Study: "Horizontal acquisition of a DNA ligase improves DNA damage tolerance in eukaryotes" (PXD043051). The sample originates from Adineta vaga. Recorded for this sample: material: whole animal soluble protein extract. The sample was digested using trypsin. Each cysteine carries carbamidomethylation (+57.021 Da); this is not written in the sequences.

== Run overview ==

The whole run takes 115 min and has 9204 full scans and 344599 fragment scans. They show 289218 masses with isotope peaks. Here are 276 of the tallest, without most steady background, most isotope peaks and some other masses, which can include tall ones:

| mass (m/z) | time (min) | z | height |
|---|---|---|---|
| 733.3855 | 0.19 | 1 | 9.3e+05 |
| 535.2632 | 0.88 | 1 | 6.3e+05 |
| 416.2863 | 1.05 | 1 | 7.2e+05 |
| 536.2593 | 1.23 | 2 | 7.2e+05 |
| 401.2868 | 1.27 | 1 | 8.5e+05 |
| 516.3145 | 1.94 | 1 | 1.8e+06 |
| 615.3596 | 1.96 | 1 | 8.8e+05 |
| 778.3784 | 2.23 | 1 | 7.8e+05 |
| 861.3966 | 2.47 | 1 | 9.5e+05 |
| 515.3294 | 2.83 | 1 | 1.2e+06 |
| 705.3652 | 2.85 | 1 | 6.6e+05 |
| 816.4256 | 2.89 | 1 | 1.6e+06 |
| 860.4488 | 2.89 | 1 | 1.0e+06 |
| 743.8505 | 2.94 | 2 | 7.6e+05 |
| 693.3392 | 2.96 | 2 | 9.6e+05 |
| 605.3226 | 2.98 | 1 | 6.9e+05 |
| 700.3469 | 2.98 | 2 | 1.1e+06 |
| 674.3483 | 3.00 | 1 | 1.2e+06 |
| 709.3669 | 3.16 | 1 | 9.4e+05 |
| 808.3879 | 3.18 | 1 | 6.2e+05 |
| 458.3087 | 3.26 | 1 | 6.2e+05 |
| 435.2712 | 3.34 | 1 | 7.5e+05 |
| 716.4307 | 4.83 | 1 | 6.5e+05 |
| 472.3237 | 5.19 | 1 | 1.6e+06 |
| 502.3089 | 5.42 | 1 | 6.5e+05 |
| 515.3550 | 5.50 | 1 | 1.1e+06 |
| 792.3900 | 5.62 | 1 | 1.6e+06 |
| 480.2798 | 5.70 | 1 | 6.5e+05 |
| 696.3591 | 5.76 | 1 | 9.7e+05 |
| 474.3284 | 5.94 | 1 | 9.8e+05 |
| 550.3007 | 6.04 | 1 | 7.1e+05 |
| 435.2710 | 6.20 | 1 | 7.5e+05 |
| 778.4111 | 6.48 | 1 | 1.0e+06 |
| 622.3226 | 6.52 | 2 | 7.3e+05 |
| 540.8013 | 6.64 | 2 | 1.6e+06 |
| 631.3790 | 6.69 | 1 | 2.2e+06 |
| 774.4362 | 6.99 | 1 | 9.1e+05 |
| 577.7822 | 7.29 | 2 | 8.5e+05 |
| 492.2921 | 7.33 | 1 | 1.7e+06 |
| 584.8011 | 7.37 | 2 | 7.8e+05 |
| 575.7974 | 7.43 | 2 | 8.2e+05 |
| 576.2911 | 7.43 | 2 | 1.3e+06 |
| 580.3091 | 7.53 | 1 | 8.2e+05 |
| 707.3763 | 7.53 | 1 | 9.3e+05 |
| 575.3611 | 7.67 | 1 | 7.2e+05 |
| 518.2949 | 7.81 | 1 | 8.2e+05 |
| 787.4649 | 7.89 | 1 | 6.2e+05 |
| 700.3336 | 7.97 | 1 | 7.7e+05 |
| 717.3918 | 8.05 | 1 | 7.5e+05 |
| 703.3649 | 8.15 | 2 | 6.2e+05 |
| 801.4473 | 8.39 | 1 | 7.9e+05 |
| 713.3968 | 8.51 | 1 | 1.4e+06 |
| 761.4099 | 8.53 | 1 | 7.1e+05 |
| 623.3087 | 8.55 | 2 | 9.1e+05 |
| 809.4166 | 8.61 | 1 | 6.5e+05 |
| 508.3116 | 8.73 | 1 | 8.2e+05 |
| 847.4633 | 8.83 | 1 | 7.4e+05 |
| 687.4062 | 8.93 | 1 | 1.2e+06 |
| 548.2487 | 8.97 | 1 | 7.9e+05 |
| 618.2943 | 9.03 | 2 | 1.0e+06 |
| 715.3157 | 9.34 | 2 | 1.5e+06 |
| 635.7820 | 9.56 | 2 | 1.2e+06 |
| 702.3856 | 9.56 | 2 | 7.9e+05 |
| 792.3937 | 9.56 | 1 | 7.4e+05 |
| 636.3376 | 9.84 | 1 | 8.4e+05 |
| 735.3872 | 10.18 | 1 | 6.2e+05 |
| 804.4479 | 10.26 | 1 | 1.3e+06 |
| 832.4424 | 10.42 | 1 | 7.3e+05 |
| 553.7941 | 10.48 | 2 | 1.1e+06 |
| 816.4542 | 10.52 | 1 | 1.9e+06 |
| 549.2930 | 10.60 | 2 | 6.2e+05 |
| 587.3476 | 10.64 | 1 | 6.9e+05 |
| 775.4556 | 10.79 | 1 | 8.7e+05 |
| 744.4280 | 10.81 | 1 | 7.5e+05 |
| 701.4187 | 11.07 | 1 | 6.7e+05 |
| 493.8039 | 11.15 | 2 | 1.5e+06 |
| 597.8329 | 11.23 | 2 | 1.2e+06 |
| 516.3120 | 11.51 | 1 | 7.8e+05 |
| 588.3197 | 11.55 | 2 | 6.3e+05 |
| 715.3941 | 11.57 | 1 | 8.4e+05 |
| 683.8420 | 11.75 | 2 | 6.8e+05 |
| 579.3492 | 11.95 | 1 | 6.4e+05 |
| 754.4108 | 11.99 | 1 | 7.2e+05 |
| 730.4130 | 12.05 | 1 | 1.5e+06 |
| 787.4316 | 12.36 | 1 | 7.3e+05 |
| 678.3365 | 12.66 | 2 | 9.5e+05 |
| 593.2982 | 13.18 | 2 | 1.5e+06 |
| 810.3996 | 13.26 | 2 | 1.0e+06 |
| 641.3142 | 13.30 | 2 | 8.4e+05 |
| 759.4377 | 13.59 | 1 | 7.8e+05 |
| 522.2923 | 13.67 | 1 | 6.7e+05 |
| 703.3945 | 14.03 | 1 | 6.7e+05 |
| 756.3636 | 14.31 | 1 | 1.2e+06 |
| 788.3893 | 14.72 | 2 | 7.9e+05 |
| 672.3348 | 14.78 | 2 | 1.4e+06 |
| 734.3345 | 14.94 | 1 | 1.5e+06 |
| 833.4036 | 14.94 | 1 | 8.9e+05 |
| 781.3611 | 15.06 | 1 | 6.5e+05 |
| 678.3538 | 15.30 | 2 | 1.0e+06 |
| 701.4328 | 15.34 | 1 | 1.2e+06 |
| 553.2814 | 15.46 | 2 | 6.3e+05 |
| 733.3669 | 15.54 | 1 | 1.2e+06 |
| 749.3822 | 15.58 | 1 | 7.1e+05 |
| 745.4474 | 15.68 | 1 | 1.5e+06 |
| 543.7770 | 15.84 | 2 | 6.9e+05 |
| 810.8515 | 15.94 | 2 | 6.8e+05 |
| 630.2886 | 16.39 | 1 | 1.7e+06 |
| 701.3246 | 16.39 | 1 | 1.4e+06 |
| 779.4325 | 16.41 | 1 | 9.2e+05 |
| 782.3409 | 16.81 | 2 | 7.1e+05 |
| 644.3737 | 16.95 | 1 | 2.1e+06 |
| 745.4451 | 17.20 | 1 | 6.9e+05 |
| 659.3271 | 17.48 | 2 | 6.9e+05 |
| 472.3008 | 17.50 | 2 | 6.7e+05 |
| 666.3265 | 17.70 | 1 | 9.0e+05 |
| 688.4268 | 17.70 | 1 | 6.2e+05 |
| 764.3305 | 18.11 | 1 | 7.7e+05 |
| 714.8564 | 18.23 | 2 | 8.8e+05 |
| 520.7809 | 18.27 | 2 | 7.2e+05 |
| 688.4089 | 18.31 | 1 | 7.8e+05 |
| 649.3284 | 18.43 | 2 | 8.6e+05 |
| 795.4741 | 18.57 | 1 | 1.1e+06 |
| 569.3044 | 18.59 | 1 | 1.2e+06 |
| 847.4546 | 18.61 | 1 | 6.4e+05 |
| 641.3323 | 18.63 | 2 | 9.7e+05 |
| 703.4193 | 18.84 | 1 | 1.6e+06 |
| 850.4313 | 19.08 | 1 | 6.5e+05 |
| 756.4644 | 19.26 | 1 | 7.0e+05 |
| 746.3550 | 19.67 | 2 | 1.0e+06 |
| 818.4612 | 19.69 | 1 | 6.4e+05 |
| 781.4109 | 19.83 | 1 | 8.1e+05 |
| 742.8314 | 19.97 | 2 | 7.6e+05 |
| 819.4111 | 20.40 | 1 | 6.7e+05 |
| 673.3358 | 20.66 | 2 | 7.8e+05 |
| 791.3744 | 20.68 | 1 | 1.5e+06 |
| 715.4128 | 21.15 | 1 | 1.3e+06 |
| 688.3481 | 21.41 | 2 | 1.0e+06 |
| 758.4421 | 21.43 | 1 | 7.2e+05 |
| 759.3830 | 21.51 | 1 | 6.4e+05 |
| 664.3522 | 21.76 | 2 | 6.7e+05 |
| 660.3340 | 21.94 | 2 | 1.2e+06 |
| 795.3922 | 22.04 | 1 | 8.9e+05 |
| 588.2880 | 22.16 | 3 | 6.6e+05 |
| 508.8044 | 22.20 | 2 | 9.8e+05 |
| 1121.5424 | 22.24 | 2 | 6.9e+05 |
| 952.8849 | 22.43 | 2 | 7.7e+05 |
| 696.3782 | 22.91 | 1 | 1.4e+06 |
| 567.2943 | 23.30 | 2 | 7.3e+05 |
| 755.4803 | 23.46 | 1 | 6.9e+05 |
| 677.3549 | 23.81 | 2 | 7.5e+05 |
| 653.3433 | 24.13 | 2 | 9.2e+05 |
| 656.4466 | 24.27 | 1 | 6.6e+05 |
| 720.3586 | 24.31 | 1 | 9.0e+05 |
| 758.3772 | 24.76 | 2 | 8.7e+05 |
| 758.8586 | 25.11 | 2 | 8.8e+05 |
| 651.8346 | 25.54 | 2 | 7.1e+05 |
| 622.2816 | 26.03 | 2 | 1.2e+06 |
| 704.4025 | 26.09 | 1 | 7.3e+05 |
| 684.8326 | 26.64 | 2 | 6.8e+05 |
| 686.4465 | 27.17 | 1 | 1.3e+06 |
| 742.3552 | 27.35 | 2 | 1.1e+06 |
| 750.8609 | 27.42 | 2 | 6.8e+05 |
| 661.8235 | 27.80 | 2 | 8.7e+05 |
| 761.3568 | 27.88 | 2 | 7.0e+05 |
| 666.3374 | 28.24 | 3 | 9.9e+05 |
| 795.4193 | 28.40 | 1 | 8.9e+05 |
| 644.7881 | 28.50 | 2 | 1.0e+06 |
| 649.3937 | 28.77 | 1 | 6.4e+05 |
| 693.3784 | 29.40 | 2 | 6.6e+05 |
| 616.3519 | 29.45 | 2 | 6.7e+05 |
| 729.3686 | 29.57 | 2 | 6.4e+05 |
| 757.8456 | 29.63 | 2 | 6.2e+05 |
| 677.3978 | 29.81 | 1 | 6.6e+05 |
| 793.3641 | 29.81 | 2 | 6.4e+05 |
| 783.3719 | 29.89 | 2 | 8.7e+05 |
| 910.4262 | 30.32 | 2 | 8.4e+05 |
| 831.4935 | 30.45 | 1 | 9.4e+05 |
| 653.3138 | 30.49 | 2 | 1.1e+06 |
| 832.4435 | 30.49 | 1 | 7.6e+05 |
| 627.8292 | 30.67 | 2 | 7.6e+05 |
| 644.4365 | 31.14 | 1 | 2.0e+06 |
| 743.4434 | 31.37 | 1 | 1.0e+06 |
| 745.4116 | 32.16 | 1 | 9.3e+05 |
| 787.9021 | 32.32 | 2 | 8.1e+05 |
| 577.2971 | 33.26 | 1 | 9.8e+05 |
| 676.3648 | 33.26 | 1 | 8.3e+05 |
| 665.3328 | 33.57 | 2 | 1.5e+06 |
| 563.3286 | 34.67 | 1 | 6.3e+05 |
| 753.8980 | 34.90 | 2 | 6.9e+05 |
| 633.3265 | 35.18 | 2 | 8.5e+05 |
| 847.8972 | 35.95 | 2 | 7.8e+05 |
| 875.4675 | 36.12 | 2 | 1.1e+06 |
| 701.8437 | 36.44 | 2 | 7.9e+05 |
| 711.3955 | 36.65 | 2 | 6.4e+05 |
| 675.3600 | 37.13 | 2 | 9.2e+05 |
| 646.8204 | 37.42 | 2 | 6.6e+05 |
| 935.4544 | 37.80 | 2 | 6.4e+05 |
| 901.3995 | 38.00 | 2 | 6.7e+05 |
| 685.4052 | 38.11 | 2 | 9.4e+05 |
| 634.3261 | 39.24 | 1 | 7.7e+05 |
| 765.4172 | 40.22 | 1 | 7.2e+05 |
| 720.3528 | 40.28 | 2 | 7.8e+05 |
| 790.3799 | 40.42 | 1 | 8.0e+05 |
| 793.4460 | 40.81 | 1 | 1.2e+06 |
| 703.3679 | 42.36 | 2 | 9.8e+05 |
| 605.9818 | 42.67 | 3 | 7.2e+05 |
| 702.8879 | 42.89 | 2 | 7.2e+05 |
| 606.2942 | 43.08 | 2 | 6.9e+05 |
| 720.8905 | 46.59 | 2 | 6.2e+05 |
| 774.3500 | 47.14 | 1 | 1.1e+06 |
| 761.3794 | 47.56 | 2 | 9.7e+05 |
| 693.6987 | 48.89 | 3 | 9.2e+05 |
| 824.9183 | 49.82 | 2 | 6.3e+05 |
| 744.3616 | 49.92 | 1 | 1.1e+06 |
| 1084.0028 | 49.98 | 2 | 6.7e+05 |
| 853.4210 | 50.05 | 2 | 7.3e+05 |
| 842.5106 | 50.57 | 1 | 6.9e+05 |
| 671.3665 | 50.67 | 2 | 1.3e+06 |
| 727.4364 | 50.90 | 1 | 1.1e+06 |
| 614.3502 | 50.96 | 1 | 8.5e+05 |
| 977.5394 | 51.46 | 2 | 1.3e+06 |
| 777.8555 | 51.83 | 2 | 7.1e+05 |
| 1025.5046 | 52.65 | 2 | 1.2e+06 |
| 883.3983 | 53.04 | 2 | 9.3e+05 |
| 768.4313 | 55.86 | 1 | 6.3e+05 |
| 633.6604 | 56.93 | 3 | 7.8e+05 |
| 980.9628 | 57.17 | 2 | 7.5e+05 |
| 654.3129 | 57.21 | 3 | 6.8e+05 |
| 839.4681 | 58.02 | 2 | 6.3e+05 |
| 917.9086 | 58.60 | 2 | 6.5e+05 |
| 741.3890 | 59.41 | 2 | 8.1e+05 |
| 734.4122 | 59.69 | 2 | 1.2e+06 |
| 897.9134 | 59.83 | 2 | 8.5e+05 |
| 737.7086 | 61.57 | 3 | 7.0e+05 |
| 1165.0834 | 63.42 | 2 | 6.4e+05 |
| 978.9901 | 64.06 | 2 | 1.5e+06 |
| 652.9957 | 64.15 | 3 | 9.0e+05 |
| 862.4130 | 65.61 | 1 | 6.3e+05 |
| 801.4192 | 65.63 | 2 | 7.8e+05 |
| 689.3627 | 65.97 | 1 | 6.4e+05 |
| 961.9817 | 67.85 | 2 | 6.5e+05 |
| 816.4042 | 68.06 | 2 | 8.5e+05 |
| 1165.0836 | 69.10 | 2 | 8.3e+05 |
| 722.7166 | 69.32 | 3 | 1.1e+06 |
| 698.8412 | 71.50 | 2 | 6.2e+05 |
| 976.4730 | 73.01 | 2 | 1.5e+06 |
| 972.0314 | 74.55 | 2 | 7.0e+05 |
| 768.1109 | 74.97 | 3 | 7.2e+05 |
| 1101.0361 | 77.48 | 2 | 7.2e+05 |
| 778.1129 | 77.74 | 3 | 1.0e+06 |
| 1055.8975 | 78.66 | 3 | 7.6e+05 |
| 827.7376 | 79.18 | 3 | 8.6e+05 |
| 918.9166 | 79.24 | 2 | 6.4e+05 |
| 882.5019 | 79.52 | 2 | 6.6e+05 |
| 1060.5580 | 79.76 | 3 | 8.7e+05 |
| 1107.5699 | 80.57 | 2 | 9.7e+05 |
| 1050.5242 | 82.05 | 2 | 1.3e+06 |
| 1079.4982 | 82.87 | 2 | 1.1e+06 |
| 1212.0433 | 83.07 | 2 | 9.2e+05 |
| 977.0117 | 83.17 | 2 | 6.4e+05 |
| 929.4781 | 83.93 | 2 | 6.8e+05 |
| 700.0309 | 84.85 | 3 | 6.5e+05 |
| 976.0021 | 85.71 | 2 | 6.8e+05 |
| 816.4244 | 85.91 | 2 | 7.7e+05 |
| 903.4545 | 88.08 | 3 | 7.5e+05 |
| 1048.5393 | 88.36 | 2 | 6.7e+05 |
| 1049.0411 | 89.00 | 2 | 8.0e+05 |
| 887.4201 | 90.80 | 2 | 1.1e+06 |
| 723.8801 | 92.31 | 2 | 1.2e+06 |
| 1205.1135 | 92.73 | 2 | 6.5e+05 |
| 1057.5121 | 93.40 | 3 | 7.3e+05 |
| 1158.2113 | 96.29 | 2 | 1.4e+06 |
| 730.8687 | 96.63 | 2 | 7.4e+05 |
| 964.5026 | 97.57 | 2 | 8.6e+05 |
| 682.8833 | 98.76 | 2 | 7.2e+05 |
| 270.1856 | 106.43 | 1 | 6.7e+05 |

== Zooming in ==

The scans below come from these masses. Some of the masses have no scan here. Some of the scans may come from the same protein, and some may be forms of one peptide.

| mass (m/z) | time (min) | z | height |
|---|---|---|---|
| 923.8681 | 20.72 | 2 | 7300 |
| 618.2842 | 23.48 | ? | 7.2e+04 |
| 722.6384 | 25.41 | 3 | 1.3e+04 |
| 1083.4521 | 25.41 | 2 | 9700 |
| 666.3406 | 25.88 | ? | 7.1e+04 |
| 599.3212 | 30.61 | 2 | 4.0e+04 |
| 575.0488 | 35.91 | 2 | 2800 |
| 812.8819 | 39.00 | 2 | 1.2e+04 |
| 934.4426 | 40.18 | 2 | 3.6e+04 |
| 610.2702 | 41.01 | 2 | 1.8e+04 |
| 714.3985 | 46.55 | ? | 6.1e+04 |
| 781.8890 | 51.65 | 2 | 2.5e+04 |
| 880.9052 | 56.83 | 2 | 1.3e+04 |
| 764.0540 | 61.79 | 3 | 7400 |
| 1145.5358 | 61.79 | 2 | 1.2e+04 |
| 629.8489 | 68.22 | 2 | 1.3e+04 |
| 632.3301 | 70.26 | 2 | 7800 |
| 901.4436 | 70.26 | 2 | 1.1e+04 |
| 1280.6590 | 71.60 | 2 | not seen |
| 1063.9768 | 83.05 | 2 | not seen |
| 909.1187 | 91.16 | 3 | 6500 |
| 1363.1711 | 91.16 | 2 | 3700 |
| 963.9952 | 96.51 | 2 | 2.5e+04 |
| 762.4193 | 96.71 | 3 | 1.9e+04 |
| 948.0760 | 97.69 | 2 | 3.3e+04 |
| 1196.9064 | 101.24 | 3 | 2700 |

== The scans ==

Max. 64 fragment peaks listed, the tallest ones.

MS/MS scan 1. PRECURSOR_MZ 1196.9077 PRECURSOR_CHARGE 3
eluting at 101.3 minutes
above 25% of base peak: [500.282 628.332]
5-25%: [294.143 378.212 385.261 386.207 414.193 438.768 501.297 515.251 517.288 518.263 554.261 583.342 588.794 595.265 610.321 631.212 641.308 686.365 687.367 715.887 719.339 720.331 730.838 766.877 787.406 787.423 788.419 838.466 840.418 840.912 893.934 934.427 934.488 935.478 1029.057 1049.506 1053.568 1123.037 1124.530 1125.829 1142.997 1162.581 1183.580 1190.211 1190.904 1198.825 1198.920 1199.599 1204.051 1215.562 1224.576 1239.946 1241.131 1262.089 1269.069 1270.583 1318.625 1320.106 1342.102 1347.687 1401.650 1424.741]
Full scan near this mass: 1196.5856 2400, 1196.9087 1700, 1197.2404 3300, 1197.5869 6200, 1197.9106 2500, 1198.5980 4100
Fragment ions: y3 +PIR at 385.261 | y4 +D at 500.282 | y5 +W at 686.365 | y6 +T at 787.406 | y7 +F at 934.488 | y8 +D at 1049.506 | y9 +L at 1162.581 | y12^2 +QNQ at 766.877 | y13^2 +F at 840.418 | y20^2 at 1269.069 | y21^2 +V at 1318.625 | b5 at 515.251 | b6 +I at 628.332 | b8 +PL at 838.466 | b11 +DVM at 1183.580 | b6-H2O at 610.321 | b9-H2O at 935.478 | parent-H2O^3 at 1190.904 | y13^2 iso1 at 840.912
Putative peptide: TLDGQIPLDVMYGDIDYFQNQLDFTWDPIR
Estimated confidence: 99%
Next best: -

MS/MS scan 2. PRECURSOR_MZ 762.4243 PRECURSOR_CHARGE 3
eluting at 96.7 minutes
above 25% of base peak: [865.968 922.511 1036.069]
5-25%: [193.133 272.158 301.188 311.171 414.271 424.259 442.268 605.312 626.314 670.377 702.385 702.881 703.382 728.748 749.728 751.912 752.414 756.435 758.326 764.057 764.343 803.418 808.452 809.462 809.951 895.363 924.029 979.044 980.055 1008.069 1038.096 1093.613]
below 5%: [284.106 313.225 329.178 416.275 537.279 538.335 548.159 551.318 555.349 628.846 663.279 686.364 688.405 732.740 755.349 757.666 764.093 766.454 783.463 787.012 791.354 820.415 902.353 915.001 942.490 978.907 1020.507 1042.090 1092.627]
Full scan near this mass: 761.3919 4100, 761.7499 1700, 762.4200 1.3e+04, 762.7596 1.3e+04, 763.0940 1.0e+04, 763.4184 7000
Fragment ions: y11^2 at 628.846 | y12^2 +F at 702.385 | y13^2 +V at 751.912 | y14^2 +I at 808.452 | y15^2 +D at 865.968 | y16^2 +L at 922.511 | y17^2 +I at 979.044 | y19^2 +GG at 1036.069 | y20^2 +L at 1092.627 | y20^3 at 728.748 | b3 +TLG at 272.158 | b4 +G at 329.178 | b5 +I at 442.268 | b6 +L at 555.349 | b7 +D at 670.377 | b8 +I at 783.463 | b4-H2O at 311.171 | b5-H2O at 424.259 | a4 at 301.188 | a5 at 414.271 | parent-H2O^3 at 756.435 | y12^2 iso1 at 702.881 | y12^2 iso2 at 703.382 | y13^2 iso1 at 752.414
Putative peptide: TLGGILDIVFFAGPRPEDVIR
Estimated confidence: 95%
Next best: -

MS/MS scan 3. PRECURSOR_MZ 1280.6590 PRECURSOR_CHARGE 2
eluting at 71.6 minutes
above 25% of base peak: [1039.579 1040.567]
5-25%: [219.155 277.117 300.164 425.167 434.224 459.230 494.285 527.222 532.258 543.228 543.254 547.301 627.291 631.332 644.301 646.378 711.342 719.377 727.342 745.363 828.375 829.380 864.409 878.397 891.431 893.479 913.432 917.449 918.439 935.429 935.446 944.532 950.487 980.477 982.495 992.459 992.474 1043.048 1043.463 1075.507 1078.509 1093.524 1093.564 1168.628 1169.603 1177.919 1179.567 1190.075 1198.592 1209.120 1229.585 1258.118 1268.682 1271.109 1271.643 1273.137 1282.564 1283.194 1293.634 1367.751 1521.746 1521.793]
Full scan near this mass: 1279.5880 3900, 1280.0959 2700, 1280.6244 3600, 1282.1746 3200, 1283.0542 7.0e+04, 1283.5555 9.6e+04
Fragment ions: y4 at 434.224 | y5 +I at 547.301 | y6 +V at 646.378 | y10 at 1039.579 | y11 +E at 1168.628 | y20^2 at 1043.048 | y21^2 +T at 1093.564 | b8 at 864.409 | b9 +A at 935.446 | b10 +G at 992.474 | b11 +T at 1093.524 | b13 +TV at 1293.634 | b15 +VE at 1521.746 | b6-H2O at 644.301 | b7-H2O at 745.363 | b9-H2O at 917.449 | b11-H2O at 1075.507 | parent-H2O^2 at 1271.643
Putative peptide: SSTVTWTTAGTTVVEPPQAVITDAK
Estimated confidence: 99%
Next best: -

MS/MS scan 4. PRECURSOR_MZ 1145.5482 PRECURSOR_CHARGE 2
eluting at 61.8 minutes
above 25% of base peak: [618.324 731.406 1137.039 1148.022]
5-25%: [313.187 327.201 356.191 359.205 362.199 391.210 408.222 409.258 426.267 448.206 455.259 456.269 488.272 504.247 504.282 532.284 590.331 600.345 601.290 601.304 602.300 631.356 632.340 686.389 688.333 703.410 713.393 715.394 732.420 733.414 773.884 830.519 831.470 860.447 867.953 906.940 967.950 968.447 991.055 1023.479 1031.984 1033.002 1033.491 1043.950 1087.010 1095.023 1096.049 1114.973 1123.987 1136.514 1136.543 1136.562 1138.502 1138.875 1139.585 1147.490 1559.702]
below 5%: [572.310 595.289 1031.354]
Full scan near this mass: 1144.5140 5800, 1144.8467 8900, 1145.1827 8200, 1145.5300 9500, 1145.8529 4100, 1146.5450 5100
Fragment ions: y4 at 362.199 | y6 +YY at 688.333 | y13 at 1559.702 | y16^2 +VYI at 967.950 | y17^2 +Q at 1031.984 | b3 +QVQ at 356.191 | b4 +V at 455.259 | b5 +Y at 618.324 | b6 +I at 731.406 | b10 at 1139.585 | y17-NH3^2 at 1023.479 | b5-NH3 at 601.304 | b6-H2O at 713.393 | a5 at 590.331 | a6 at 703.410 | parent-H2O^2 at 1136.543 | parent-NH3^2 at 1137.039 | VQV internal at 327.201 | QVYI internal at 504.282 | y16^2 iso1 at 968.447
Putative peptide: QVQVYIPSSHWYNYYSGAK
Estimated confidence: 90%
Next best: -

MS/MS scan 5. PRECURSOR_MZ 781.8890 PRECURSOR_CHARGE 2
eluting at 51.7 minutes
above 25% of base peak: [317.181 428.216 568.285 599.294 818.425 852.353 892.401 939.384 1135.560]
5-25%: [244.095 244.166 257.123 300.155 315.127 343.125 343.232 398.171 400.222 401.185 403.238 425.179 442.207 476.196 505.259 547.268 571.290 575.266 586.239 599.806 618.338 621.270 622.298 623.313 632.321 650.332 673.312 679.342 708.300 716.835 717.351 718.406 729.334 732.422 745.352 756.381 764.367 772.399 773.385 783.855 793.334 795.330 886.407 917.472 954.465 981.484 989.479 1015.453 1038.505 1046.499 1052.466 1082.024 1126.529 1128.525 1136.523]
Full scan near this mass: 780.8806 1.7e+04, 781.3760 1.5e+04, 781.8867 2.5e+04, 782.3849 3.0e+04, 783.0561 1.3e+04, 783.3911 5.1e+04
Fragment ions: y2 +PK at 244.166 | y3 +V at 343.232 | y5 +CF at 650.332 | y7 +PA at 818.425 | y8 +Y at 981.484 | y9 +G at 1038.505 | y10 +P at 1135.560 | y10^2 at 568.285 | y11^2 +Q at 632.321 | b3 +IAD at 300.155 | b4 +Q at 428.216 | b7 +PGY at 745.352 | y13-NH3^2 at 716.835 | a4 at 400.222 | parent-NH3^2 at 773.385 | DQ internal at 244.095 | PACF internal at 476.196 | PACFV internal at 575.266
Putative peptide: IADQPGYPACFVPK
Estimated confidence: 99%
Next best: -

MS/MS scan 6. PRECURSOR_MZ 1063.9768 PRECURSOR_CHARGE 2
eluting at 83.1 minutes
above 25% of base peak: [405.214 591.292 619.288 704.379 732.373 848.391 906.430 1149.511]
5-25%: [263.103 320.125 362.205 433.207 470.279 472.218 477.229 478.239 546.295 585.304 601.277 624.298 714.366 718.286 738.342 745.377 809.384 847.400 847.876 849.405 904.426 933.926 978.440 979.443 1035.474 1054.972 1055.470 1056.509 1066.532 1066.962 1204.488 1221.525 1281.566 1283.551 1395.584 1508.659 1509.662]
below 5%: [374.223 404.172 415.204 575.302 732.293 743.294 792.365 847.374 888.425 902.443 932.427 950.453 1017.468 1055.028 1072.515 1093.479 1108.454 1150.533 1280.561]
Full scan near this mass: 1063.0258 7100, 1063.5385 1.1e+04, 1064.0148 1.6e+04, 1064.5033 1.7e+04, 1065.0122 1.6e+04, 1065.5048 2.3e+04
Fragment ions: y3 +TNK at 362.205 | y4 +D at 477.229 | y5 +F at 624.298 | y6 +N at 738.342 | y7 +A at 809.384 | y8 +P at 906.430 | y9 +E at 1035.474 | y10 +N at 1149.511 | y11 +M at 1280.561 | y12 +D at 1395.584 | y13 +I at 1508.659 | y14^2 +W at 847.876 | y15^2 +L at 904.426 | b2 +FD at 263.103 | b3 +G at 320.125 | b4 +L at 433.207 | b5 +W at 619.288 | b6 +I at 732.373 | b7 +D at 847.400 | b8 +M at 978.440 | b10 +NE at 1221.525 | y7-NH3 at 792.365 | y8-H2O at 888.425 | y9-H2O at 1017.468 | b4-H2O at 415.204 | b5-H2O at 601.277 | b6-H2O at 714.366 | b10-NH3 at 1204.488 | a4 at 405.214 | a5 at 591.292 | a6 at 704.379 | parent-H2O^2 at 1054.972 | parent-NH3^2 at 1055.470 | GLWI internal at 470.279 | DGLW internal at 472.218 | y11 iso1 at 1281.566 | y13 iso1 at 1509.662
Putative peptide: FDGLWIDMNEPANFDTNK
Estimated confidence: 80%
Next best: FDGIWIDMNEPANFDTNK, probability 20%

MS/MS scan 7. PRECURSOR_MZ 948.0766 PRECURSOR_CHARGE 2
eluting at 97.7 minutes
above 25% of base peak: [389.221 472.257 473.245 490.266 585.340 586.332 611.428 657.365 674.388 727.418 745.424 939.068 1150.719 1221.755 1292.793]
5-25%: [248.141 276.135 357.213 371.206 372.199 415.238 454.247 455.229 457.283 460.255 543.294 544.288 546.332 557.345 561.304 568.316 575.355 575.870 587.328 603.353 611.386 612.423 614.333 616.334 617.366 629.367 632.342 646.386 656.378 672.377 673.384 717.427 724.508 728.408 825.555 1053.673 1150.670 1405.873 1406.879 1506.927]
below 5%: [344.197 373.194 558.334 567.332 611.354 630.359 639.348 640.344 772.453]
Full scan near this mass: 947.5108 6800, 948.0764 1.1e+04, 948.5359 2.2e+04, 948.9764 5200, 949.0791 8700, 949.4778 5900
Fragment ions: y5 at 611.428 | y6 +I at 724.508 | y7 +T at 825.555 | y9 +LD at 1053.673 | y10 +P at 1150.719 | y10^2 at 575.870 | y11 +A at 1221.755 | y11^2 at 611.386 | y12 +A at 1292.793 | y13 +L at 1405.873 | y14 +T at 1506.927 | b2 +QF at 276.135 | b3 +I at 389.221 | b4 +T at 490.266 | b5 +L at 603.353 | b6 +A at 674.388 | b7 +A at 745.424 | b3-H2O at 371.206 | b4-H2O at 472.257 | b4-NH3 at 473.245 | b5-H2O at 585.340 | b6-H2O at 656.378 | b6-NH3 at 657.365 | b7-H2O at 727.418 | a2 at 248.141 | a5 at 575.355 | a7 at 717.427 | parent-H2O^2 at 939.068 | TLAA internal at 357.213 | y13 iso1 at 1406.879
Putative peptide: QFITLAAPLDTIPILLR
Estimated confidence: 99%
Next best: -

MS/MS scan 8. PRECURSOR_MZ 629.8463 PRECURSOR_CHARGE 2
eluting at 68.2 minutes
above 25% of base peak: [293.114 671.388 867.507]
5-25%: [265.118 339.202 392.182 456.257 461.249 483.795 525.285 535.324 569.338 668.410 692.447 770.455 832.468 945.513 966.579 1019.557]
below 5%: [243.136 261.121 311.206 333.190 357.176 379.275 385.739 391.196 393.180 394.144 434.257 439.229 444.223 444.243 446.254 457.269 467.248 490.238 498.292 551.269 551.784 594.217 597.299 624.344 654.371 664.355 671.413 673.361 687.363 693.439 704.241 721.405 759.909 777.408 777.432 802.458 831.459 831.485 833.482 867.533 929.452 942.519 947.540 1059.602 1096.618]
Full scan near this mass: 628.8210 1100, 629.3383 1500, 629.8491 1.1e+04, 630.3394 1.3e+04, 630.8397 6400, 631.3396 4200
Fragment ions: y2 +WK at 333.190 | y3 +Q at 461.249 | y5 +PI at 671.388 | y6 +V at 770.455 | y6^2 at 385.739 | y7 +P at 867.507 | y7^2 at 434.257 | y8 +V at 966.579 | y8^2 at 483.795 | b2 +YE at 293.114 | b3 +V at 392.182 | y3-NH3 at 444.223 | y5-NH3 at 654.371 | a2 at 265.118 | PIQ internal at 339.202 | PIQW internal at 525.285 | PVPIQ internal at 535.324 | PVPIQW internal at 721.405
Putative peptide: YEVPVPIQWK
Estimated confidence: 99%
Next best: -

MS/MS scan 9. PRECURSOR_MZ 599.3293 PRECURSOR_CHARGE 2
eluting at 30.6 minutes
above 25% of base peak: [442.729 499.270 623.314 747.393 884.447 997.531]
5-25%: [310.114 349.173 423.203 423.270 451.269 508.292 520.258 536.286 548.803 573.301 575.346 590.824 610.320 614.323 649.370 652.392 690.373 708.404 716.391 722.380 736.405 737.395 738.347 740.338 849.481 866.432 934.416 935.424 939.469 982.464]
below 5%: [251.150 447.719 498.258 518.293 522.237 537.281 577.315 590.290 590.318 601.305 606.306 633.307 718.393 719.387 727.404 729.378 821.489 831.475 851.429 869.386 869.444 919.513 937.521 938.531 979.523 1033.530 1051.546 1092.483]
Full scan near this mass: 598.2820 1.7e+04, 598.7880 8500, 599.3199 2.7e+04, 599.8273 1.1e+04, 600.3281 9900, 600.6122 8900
Fragment ions: y3 +SDK at 349.173 | y5 +LL at 575.346 | y6 +D at 690.373 | y7 +G at 747.393 | y8 +H at 884.447 | y8^2 at 442.729 | y9 +I at 997.531 | y9^2 at 499.270 | y10^2 +V at 548.803 | b4 at 451.269 | b5 +G at 508.292 | b6 +D at 623.314 | b7 +L at 736.405 | b8 +L at 849.481 | b10 +SD at 1051.546 | y7-H2O at 729.378 | y8-H2O at 866.432 | y9-H2O at 979.523 | b7-H2O at 718.393 | b8-H2O at 831.475 | b10-H2O at 1033.530 | a4 at 423.270 | a7 at 708.404 | a8 at 821.489 | parent-H2O^2 at 590.318 | parent-NH3^2 at 590.824 | IH internal at 251.150 | HGD internal at 310.114 | IHGD internal at 423.203
Putative peptide: TVIHGDLLSDK
Estimated confidence: 99%
Next best: -

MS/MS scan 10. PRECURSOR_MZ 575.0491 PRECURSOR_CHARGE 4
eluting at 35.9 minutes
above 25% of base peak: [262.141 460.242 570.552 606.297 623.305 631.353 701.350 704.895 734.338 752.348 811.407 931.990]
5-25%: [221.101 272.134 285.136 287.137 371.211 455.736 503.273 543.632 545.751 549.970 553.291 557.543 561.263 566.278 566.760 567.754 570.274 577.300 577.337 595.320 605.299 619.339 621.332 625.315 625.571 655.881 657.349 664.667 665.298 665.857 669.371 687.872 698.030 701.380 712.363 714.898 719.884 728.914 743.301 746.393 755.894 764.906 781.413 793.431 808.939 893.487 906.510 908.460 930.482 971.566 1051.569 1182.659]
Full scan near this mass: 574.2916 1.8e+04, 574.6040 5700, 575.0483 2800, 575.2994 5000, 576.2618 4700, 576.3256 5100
Fragment ions: y2 +DK at 262.141 | y4 +PT at 460.242 | y5 +Y at 623.305 | y6 +E at 752.348 | y16^2 at 930.482 | b10 at 1051.569 | b12^2 +PL at 631.353 | b13^2 +F at 704.895 | y5-H2O at 605.299 | y6-H2O at 734.338 | y9-H2O^2 at 566.278 | b7-H2O at 665.298 | b14-NH3^2 at 764.906 | parent-H2O^4 at 570.552 | TQG internal at 287.137
Putative peptide: AHTQGSTVIRPLFHEYPTDK
Estimated confidence: 90%
Next best: -

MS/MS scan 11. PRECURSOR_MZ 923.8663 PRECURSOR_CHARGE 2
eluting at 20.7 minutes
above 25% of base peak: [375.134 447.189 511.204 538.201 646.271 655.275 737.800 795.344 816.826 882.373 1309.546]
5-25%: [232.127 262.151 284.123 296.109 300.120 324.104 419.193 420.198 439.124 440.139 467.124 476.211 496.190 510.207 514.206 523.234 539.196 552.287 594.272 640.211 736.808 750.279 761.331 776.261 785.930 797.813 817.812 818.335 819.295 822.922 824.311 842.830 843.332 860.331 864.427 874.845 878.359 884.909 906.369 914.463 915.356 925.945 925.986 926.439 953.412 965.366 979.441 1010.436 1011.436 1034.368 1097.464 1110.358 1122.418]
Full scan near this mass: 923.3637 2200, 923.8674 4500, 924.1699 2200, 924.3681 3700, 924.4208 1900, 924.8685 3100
Fragment ions: y2 +SR at 262.151 | y4 +CT at 523.234 | y5 +A at 594.272 | y7 +SN at 795.344 | y8 +S at 882.373 | y9 +A at 953.412 | y10 +G at 1010.436 | y11 +S at 1097.464 | y13 +PD at 1309.546 | y13^2 at 655.275 | y14^2 +Y at 736.808 | y15^2 +C at 816.826 | b3 +VDC at 375.134 | b4 +Y at 538.201 | b6 +PD at 750.279 | b9 +SGA at 965.366 | y13-H2O^2 at 646.271 | b7-H2O at 819.295 | a4 at 510.207 | parent-NH3^2 at 915.356 | CY-CO internal at 296.109 | PDS internal at 300.120 | CY internal at 324.104
Putative peptide: VDCYPDSGASSNACTSR
Estimated confidence: 99%
Next best: -

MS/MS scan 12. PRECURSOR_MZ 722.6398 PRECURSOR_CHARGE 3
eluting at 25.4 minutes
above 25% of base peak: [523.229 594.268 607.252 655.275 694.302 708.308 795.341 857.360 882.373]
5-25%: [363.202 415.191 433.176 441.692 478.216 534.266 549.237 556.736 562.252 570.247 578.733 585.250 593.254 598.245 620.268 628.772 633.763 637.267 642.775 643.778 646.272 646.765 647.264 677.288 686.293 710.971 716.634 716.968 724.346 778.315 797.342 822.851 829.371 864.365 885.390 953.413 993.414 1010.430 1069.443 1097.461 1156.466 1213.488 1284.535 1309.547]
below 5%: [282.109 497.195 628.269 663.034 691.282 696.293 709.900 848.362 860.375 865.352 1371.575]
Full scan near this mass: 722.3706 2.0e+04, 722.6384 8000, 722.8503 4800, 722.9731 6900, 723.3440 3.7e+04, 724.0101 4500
Compared with scan 11, this peptide measures about 319.18 Da heavier. Recurring here: scan 11's y5, y7, y8, y9, y10, y11, y13 and y13^2. Moved by the same mass: scan 11's b3 to 694.302 (b5 here), b4 to 857.360 (b6 here), b6 to 1069.443 (b8 here), b9 to 1284.535 (b11 here).
Fragment ions: y3 +TSR at 363.202 | y4 +C at 523.229 | y5 +A at 594.268 | y6 +N at 708.308 | y7 +S at 795.341 | y8 +S at 882.373 | y8^2 at 441.692 | y9 +A at 953.413 | y10 +G at 1010.430 | y11 +S at 1097.461 | y11^2 at 549.237 | y13 +PD at 1309.547 | y13^2 at 655.275 | b4 at 534.266 | b5 +C at 694.302 | b6 +Y at 857.360 | b8 +PD at 1069.443 | b9 +S at 1156.466 | b9^2 at 578.733 | b10 +G at 1213.488 | b10^2 at 607.252 | b11 +A at 1284.535 | b11^2 at 642.775 | b12 +S at 1371.575 | b12^2 at 686.293 | y6-NH3 at 691.282 | y7-NH3 at 778.315 | y8-H2O at 864.365 | y8-NH3 at 865.352 | y8-NH3^2 at 433.176 | y10-NH3 at 993.414 | y13-H2O^2 at 646.272 | y13-NH3^2 at 646.765 | b10-H2O^2 at 598.245 | b11-H2O^2 at 633.763 | b12-H2O^2 at 677.288 | a6 at 829.371 | parent-H2O^3 at 716.634 | parent-NH3^3 at 716.968
Putative peptide: YRVDCYPDSGASSNACTSR
Estimated confidence: 99%
Next best: -

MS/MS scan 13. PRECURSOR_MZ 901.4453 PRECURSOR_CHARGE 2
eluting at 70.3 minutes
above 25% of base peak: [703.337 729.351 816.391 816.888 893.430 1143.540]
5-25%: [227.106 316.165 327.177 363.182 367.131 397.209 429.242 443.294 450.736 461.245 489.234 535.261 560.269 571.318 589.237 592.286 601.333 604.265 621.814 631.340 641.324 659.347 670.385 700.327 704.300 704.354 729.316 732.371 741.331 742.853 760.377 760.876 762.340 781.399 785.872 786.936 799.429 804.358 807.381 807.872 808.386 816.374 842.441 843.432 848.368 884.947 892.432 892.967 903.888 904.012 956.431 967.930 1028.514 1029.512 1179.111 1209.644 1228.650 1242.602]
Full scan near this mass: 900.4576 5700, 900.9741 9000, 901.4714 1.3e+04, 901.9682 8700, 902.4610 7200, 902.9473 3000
Fragment ions: y3 +GMR at 363.182 | y5 +TQ at 592.286 | y6 +H at 729.351 | y7 +L at 842.441 | y8 +W at 1028.514 | y9 +D at 1143.540 | y10 +V at 1242.602 | y10^2 at 621.814 | y11^2 +Y at 703.337 | y13^2 +PE at 816.391 | b4 at 397.209 | b5 +Y at 560.269 | b6 +V at 659.347 | y13-H2O^2 at 807.381 | y13-NH3^2 at 807.872 | b6-H2O at 641.324 | parent-H2O^2 at 892.432 | PEYV internal at 489.234 | PEYVD internal at 604.265 | y13^2 iso1 at 816.888
Putative peptide: GLPEYVDWLHTQGMR
Estimated confidence: 99%
Next best: -

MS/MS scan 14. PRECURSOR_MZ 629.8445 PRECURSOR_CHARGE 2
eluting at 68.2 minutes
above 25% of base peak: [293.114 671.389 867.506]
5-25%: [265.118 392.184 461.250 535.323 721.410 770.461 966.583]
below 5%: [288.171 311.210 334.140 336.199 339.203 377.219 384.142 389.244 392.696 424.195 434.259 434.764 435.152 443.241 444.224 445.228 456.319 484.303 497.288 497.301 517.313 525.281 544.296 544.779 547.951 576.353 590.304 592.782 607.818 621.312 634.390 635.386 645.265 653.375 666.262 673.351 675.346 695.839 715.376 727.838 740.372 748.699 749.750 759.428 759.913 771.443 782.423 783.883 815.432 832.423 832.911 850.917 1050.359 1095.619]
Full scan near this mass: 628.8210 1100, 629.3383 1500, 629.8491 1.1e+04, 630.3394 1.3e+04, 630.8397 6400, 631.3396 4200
Same precursor as scan 8 and at about the same time. The peaks in common include scan 8's b2, b3, y3, y5, y6, y7, y7^2 and y8.
Fragment ions: y3 +QWK at 461.250 | y5 +PI at 671.389 | y5^2 at 336.199 | y6 +V at 770.461 | y7 +P at 867.506 | y7^2 at 434.259 | y8 +V at 966.583 | y9 +E at 1095.619 | b2 +YE at 293.114 | b3 +V at 392.184 | y3-H2O at 443.241 | y3-NH3 at 444.224 | y6-NH3^2 at 377.219 | a2 at 265.118 | PIQ internal at 339.203 | PIQW internal at 525.281 | PVPIQ internal at 535.323 | PVPIQW internal at 721.410
Putative peptide: YEVPVPIQWK
Estimated confidence: 99%
Next best: -

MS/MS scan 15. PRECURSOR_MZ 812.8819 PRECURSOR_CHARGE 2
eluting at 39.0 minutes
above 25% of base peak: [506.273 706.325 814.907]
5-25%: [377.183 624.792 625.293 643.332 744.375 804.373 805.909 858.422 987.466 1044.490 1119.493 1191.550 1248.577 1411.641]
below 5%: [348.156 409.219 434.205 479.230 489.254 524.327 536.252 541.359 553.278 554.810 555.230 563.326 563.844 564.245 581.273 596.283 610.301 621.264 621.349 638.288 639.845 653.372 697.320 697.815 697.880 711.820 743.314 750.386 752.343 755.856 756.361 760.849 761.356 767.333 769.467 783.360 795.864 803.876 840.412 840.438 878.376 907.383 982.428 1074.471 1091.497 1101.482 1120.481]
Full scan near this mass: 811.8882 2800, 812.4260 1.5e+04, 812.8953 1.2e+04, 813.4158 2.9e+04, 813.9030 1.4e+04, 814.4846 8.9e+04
Fragment ions: y3 +SFR at 409.219 | y4 +P at 506.273 | y5 +H at 643.332 | y6 +T at 744.375 | y7 +N at 858.422 | y8 +E at 987.466 | y9 +G at 1044.490 | y10 +F at 1191.550 | y10^2 at 596.283 | y11 +G at 1248.577 | y11^2 at 624.792 | y12 +Y at 1411.641 | y12^2 at 706.325 | y13^2 +V at 755.856 | b3 +NVY at 377.183 | b4 +G at 434.205 | b5 +F at 581.273 | b6 +G at 638.288 | b7 +E at 767.333 | b9 +NT at 982.428 | b10 +H at 1119.493 | y7-H2O at 840.412 | y12-H2O^2 at 697.320 | y12-NH3^2 at 697.815 | b5-NH3 at 564.245 | b6-NH3 at 621.264 | b10-H2O at 1101.482 | a5 at 553.278 | a6 at 610.301 | a10 at 1091.497 | parent-H2O^2 at 803.876 | parent-NH3^2 at 804.373 | y11^2 iso1 at 625.293 | y13^2 iso1 at 756.361
Putative peptide: NVYGFGENTHPSFR
Estimated confidence: 99%
Next best: -

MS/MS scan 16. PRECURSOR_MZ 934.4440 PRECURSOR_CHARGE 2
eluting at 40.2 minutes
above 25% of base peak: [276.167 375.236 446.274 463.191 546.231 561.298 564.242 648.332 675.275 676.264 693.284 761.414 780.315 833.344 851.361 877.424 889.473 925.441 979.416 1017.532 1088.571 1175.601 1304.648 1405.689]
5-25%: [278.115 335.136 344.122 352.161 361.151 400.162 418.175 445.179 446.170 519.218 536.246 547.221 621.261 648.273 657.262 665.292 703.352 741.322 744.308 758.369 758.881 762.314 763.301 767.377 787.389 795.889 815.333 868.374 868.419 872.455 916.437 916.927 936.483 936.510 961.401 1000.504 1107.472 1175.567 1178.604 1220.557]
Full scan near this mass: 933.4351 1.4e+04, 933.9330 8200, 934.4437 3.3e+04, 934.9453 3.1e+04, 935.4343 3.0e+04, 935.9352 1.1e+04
Fragment ions: y2 +TR at 276.167 | y3 +V at 375.236 | y4 +A at 446.274 | y5 +D at 561.298 | y6 +S at 648.332 | y7 +L at 761.414 | y8 +Q at 889.473 | y9 +Q at 1017.532 | y10 +A at 1088.571 | y11 +S at 1175.601 | y12 +E at 1304.648 | y13 +T at 1405.689 | y13^2 at 703.352 | y14^2 +Q at 767.377 | y15^2 +G at 795.889 | y16^2 +Y at 877.424 | b3 +GGY at 278.115 | b4 +G at 335.136 | b5 +Q at 463.191 | b6 +T at 564.242 | b7 +E at 693.284 | b8 +S at 780.315 | b9 +A at 851.361 | b10 +Q at 979.416 | b11 +Q at 1107.472 | b12 +L at 1220.557 | y8-NH3 at 872.455 | y9-NH3 at 1000.504 | y14-H2O^2 at 758.369 | y16-H2O^2 at 868.419 | b5-H2O at 445.179 | b5-NH3 at 446.170 | b6-H2O at 546.231 | b6-NH3 at 547.221 | b7-H2O at 675.275 | b7-NH3 at 676.264 | b8-H2O at 762.314 | b9-H2O at 833.344 | b10-H2O at 961.401 | a6 at 536.246 | a7 at 665.292 | parent-H2O^2 at 925.441
Putative peptide: GGYGQTESAQQLSDAVTR
Estimated confidence: 99%
Next best: -

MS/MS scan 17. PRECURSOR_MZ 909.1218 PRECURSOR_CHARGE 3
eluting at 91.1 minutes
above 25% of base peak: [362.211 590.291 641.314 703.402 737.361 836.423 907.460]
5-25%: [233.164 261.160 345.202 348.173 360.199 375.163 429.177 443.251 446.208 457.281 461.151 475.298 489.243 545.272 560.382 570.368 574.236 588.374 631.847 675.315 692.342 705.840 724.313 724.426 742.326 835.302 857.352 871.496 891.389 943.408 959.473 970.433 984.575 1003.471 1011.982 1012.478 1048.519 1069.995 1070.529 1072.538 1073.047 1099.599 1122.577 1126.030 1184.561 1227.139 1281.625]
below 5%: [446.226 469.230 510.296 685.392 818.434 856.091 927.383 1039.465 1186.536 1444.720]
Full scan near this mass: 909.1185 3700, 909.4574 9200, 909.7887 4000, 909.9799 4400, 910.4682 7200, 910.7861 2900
Fragment ions: y3 +GQR at 360.199 | y4 +E at 489.243 | y5 +T at 590.291 | y6 +F at 737.361 | y7 +V at 836.423 | y8 +A at 907.460 | y9 +Y at 1070.529 | y10 +N at 1184.561 | y11 +P at 1281.625 | y11^2 at 641.314 | y12^2 +E at 705.840 | y18^2 at 1011.982 | y20^2 +LD at 1126.030 | b2 +FI at 261.160 | b3 +T at 362.211 | b4 +I at 475.298 | b5 +L at 588.374 | b6 +D at 703.402 | b8 +PA at 871.496 | b9 +I at 984.575 | b10 +D at 1099.599 | b13 +SEE at 1444.720 | y18-NH3^2 at 1003.471 | b4-H2O at 457.281 | b5-H2O at 570.368 | b6-H2O at 685.392 | a2 at 233.164 | a5 at 560.382 | TILD internal at 443.251 | DSEE internal at 461.151 | PNYAV internal at 545.272 | PNYAVF internal at 692.342
Putative peptide: FITILDPAIDSEEPNYAVFTEGQR
Estimated confidence: 99%
Next best: -

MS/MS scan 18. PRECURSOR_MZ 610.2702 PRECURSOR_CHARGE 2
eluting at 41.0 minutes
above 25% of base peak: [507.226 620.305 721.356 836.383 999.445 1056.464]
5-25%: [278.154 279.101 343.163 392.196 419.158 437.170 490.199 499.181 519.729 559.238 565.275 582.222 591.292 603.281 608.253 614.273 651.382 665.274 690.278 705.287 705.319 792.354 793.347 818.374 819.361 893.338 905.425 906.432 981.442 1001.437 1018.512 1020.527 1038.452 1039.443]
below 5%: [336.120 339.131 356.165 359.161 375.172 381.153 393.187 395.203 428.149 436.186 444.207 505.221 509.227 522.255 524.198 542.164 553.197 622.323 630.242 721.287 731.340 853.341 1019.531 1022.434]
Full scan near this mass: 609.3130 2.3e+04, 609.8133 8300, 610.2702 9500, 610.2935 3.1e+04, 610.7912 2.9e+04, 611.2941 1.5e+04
Fragment ions: y2 +MK at 278.154 | y3 +N at 392.196 | y4 +D at 507.226 | y5 +L at 620.305 | y6 +T at 721.356 | y7 +D at 836.383 | y8 +Y at 999.445 | y9 +G at 1056.464 | b4 at 499.181 | y3-NH3 at 375.172 | y4-NH3 at 490.199 | y5-NH3 at 603.281 | y7-H2O at 818.374 | y7-NH3 at 819.361 | y8-H2O at 981.442 | y9-H2O at 1038.452 | y9-NH3 at 1039.443 | y9-H2O^2 at 519.729 | b5-H2O at 582.222 | a3 at 356.165 | GYD internal at 336.120 | LDN internal at 343.163 | GYDT internal at 437.170 | TLDN internal at 444.207
Putative peptide: YGYDTLDNMK
Estimated confidence: 99%
Next best: -

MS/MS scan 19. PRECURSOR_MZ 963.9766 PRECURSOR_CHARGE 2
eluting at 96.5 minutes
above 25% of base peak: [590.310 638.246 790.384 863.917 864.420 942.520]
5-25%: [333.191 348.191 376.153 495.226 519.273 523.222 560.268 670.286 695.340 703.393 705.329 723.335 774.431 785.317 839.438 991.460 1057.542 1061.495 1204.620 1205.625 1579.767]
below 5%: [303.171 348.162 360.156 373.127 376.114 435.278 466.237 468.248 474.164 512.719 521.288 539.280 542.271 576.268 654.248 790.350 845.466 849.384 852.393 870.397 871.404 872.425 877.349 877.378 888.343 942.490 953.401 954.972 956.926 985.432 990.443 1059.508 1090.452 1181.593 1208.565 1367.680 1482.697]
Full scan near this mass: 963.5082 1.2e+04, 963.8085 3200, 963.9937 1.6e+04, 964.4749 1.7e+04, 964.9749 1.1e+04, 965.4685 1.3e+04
Fragment ions: y2 +WK at 333.191 | y3 +W at 519.273 | y4 +A at 590.310 | y5 +I at 703.393 | y6 +A at 774.431 | y7 +A at 845.466 | y8 +P at 942.520 | y9 +D at 1057.542 | y10 +F at 1204.620 | y11 +Y at 1367.680 | y12 +D at 1482.697 | y13 +P at 1579.767 | y13^2 at 790.384 | y14^2 +F at 863.917 | b3 +TVF at 348.191 | b5 +PD at 560.268 | b6 +Y at 723.335 | b7 +F at 870.397 | b8 +D at 985.432 | b6-H2O at 705.329 | b7-H2O at 852.393 | a6 at 695.340 | parent-H2O^2 at 954.972 | FPD internal at 360.156 | PDY internal at 376.153 | FPDY internal at 523.222 | PDYFD internal at 638.246 | y14^2 iso1 at 864.420 | b7 iso1 at 871.404 | y10 iso1 at 1205.625
Putative peptide: TVFPDYFDPAAIAWWK
Estimated confidence: 99%
Next best: -

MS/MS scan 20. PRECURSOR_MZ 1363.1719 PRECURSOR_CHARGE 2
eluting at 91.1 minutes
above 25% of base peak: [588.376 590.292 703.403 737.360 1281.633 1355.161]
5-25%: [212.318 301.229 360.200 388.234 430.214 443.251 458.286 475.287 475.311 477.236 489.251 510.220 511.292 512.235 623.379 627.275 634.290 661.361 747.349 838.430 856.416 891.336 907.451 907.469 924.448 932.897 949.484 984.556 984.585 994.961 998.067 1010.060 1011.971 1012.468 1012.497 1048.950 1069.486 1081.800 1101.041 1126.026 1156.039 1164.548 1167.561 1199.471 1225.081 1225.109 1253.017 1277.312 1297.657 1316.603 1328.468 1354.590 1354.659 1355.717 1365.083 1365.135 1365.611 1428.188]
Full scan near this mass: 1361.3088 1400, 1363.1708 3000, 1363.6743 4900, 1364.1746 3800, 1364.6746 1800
Same neutral mass as scan 17, at another charge and at about the same time. The peaks in common include scan 17's y3, y4, y5, y6, y8, y11, y18^2 and y20^2.
Fragment ions: y3 +GQR at 360.200 | y4 +E at 489.251 | y5 +T at 590.292 | y6 +F at 737.360 | y8 +AV at 907.469 | y11 +PNY at 1281.633 | y18^2 at 1011.971 | y19^2 +D at 1069.486 | y20^2 +L at 1126.026 | b4 at 475.287 | b5 +L at 588.376 | b6 +D at 703.403 | b9 +PAI at 984.585 | y10-NH3 at 1167.561 | b12-H2O at 1297.657 | parent-NH3^2 at 1354.659 | TILD internal at 443.251 | VFTE internal at 477.236 | y18^2 iso1 at 1012.468
Putative peptide: FITILDPAIDSEEPNYAVFTEGQR
Estimated confidence: 90%
Next best: -

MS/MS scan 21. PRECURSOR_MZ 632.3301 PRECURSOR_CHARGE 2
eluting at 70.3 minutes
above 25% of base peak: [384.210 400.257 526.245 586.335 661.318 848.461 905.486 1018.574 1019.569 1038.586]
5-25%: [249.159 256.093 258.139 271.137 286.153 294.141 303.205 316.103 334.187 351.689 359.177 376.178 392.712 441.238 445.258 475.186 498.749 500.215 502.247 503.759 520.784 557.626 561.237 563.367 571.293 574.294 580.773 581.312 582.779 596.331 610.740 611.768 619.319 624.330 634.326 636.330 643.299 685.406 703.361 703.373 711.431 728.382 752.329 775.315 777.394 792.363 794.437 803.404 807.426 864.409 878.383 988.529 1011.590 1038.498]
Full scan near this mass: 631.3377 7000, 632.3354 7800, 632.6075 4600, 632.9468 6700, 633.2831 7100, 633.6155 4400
Fragment ions: y3 +VGK at 303.205 | y4 +P at 400.257 | y5 +W at 586.335 | y6 +V at 685.406 | y7 +Y at 848.461 | y8 +G at 905.486 | y9 +L at 1018.574 | b3 +NML at 359.177 | b7 at 864.409 | y9 iso1 at 1019.569
Putative peptide: NMLGYVWPVGK
Estimated confidence: 99%
Next best: -

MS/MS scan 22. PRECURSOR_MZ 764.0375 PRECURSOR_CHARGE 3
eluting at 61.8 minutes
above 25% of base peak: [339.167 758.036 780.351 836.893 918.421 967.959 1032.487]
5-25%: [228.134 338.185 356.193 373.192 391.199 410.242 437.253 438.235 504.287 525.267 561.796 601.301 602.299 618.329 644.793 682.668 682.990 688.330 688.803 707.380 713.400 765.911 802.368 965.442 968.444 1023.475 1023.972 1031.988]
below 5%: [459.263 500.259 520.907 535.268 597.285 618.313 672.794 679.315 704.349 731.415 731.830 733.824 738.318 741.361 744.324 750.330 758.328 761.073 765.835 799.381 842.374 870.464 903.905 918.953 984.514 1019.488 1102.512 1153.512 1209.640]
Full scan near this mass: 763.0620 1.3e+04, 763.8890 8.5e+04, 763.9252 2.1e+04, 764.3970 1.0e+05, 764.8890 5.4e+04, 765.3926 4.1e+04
Same neutral mass as scan 4, at another charge and at about the same time. Shared peaks include scan 4's b3, b5, b6, y6, y16^2 and y17^2.
Fragment ions: y5 at 525.267 | y6 +Y at 688.330 | y7 +N at 802.368 | y8 +Y at 965.442 | y10^2 +HW at 644.793 | y12^2 +SS at 731.830 | y13^2 +P at 780.351 | y14^2 +I at 836.893 | y15^2 +Y at 918.421 | y16^2 +V at 967.959 | y17^2 +Q at 1031.988 | b2 +QV at 228.134 | b3 +Q at 356.193 | b5 +VY at 618.329 | b6 +I at 731.415 | y11-H2O^2 at 679.315 | y17-NH3^2 at 1023.475 | b3-H2O at 338.185 | b3-NH3 at 339.167 | b4-H2O at 437.253 | b4-NH3 at 438.235 | b5-NH3 at 601.301 | b6-H2O at 713.400 | b9-H2O at 984.514 | parent-H2O^3 at 758.036 | QVY internal at 391.199 | PSSHWY internal at 758.328 | y17^2 iso1 at 1032.487
Putative peptide: QVQVYIPSSHWYNYYSGAK
Estimated confidence: 99%
Next best: -

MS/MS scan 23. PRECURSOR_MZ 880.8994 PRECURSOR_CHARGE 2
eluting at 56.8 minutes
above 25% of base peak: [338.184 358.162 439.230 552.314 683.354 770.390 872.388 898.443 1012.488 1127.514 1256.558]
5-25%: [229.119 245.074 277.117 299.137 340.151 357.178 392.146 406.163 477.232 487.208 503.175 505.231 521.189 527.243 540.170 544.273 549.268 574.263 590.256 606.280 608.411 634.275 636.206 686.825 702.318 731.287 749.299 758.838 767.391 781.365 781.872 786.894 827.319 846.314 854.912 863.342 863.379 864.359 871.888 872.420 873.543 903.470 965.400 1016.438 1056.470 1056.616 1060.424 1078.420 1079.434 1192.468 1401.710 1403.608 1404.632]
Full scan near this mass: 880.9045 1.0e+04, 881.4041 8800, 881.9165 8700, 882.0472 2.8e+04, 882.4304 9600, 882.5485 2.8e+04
Fragment ions: y2 +YR at 338.184 | y3 +T at 439.230 | y4 +L at 552.314 | y5 +M at 683.354 | y6 +S at 770.390 | y7 +Q at 898.443 | y8 +N at 1012.488 | y9 +D at 1127.514 | y10 +E at 1256.558 | y11^2 +F at 702.318 | b2 +LD at 229.119 | b3 +E at 358.162 | b4 +F at 505.231 | b5 +E at 634.275 | b6 +D at 749.299 | b7 +N at 863.342 | b3-H2O at 340.151 | b6-H2O at 731.287 | b7-NH3 at 846.314 | b9-H2O at 1060.424 | a4 at 477.232 | a5 at 606.280 | parent-H2O^2 at 871.888 | parent-NH3^2 at 872.388 | EF internal at 277.117 | DEF internal at 392.146 | EFE internal at 406.163 | DEFE internal at 521.189
Putative peptide: LDEFEDNQSMLTYR
Estimated confidence: 98%
Next best: -

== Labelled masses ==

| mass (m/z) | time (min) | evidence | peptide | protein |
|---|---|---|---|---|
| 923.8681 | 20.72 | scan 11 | VDCYPDSGASSNACTSR | Maltase (D4NWE4) |
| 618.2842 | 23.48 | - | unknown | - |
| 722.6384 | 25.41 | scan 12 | YRVDCYPDSGASSNACTSR | Maltase (D4NWE4) |
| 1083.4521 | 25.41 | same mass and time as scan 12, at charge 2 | YRVDCYPDSGASSNACTSR | Maltase (D4NWE4) |
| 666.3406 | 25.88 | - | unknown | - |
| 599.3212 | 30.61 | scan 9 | TVIHGDLLSDK | Maltase (D4NWE4) |
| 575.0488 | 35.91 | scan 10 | AHTQGSTVIRPLFHEYPTDK | Maltase (D4NWE4) |
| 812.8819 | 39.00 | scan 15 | NVYGFGENTHPSFR | Maltase (D4NWE4) |
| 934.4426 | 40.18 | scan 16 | GGYGQTESAQQLSDAVTR | Maltase (D4NWE4) |
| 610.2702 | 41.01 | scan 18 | YGYDTLDNMK | Maltase (D4NWE4) |
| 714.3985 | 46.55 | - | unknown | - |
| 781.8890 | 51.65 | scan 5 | IADQPGYPACFVPK | Maltase (D4NWE4) |
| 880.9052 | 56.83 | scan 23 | LDEFEDNQSMLTYR | Maltase (D4NWE4) |
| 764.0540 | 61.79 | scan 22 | QVQVYIPSSHWYNYYSGAK | Maltase (D4NWE4) |
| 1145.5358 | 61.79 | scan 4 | QVQVYIPSSHWYNYYSGAK | Maltase (D4NWE4) |
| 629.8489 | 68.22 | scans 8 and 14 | YEVPVPIQWK | Maltase (D4NWE4) |
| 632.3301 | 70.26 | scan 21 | NMLGYVWPVGK | Maltase (D4NWE4) |
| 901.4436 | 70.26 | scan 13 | GLPEYVDWLHTQGMR | Maltase (D4NWE4) |
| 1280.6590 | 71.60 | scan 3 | SSTVTWTTAGTTVVEPPQAVITDAK | Maltase (D4NWE4) |
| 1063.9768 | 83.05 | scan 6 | FDGLWIDMNEPANFDTNK (I or L uncertain) | Maltase (D4NWE4) |
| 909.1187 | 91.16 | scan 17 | FITILDPAIDSEEPNYAVFTEGQR | Maltase (D4NWE4) |
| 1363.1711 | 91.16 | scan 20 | FITILDPAIDSEEPNYAVFTEGQR | Maltase (D4NWE4) |
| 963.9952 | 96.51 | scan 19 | TVFPDYFDPAAIAWWK | Maltase (D4NWE4) |
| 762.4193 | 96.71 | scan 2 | TLGGILDIVFFAGPRPEDVIR | Maltase (D4NWE4) |
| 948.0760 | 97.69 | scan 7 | QFITLAAPLDTIPILLR | Maltase (D4NWE4) |
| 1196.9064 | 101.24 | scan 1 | TLDGQIPLDVMYGDIDYFQNQLDFTWDPIR | Maltase (D4NWE4) |

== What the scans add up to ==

- Scans 1, 2, 3, 4, 5, 6, 7, 8, 9, 10, 11, 12, 13, 14, 15, 16, 17, 18, 19, 20, 21, 22 and 23: 20 peptides of Maltase (D4NWE4, Adineta vaga). These scans cover residues 703-722, 749-767, 773-789, 919-962, 968-981, 984-1001, 1079-1088, 1152-1165, 1221-1255, 1279-1288, 1294-1323, 1326-1364, 1386-1412, 1424-1441 and 1470-1480 of its 1868 residues.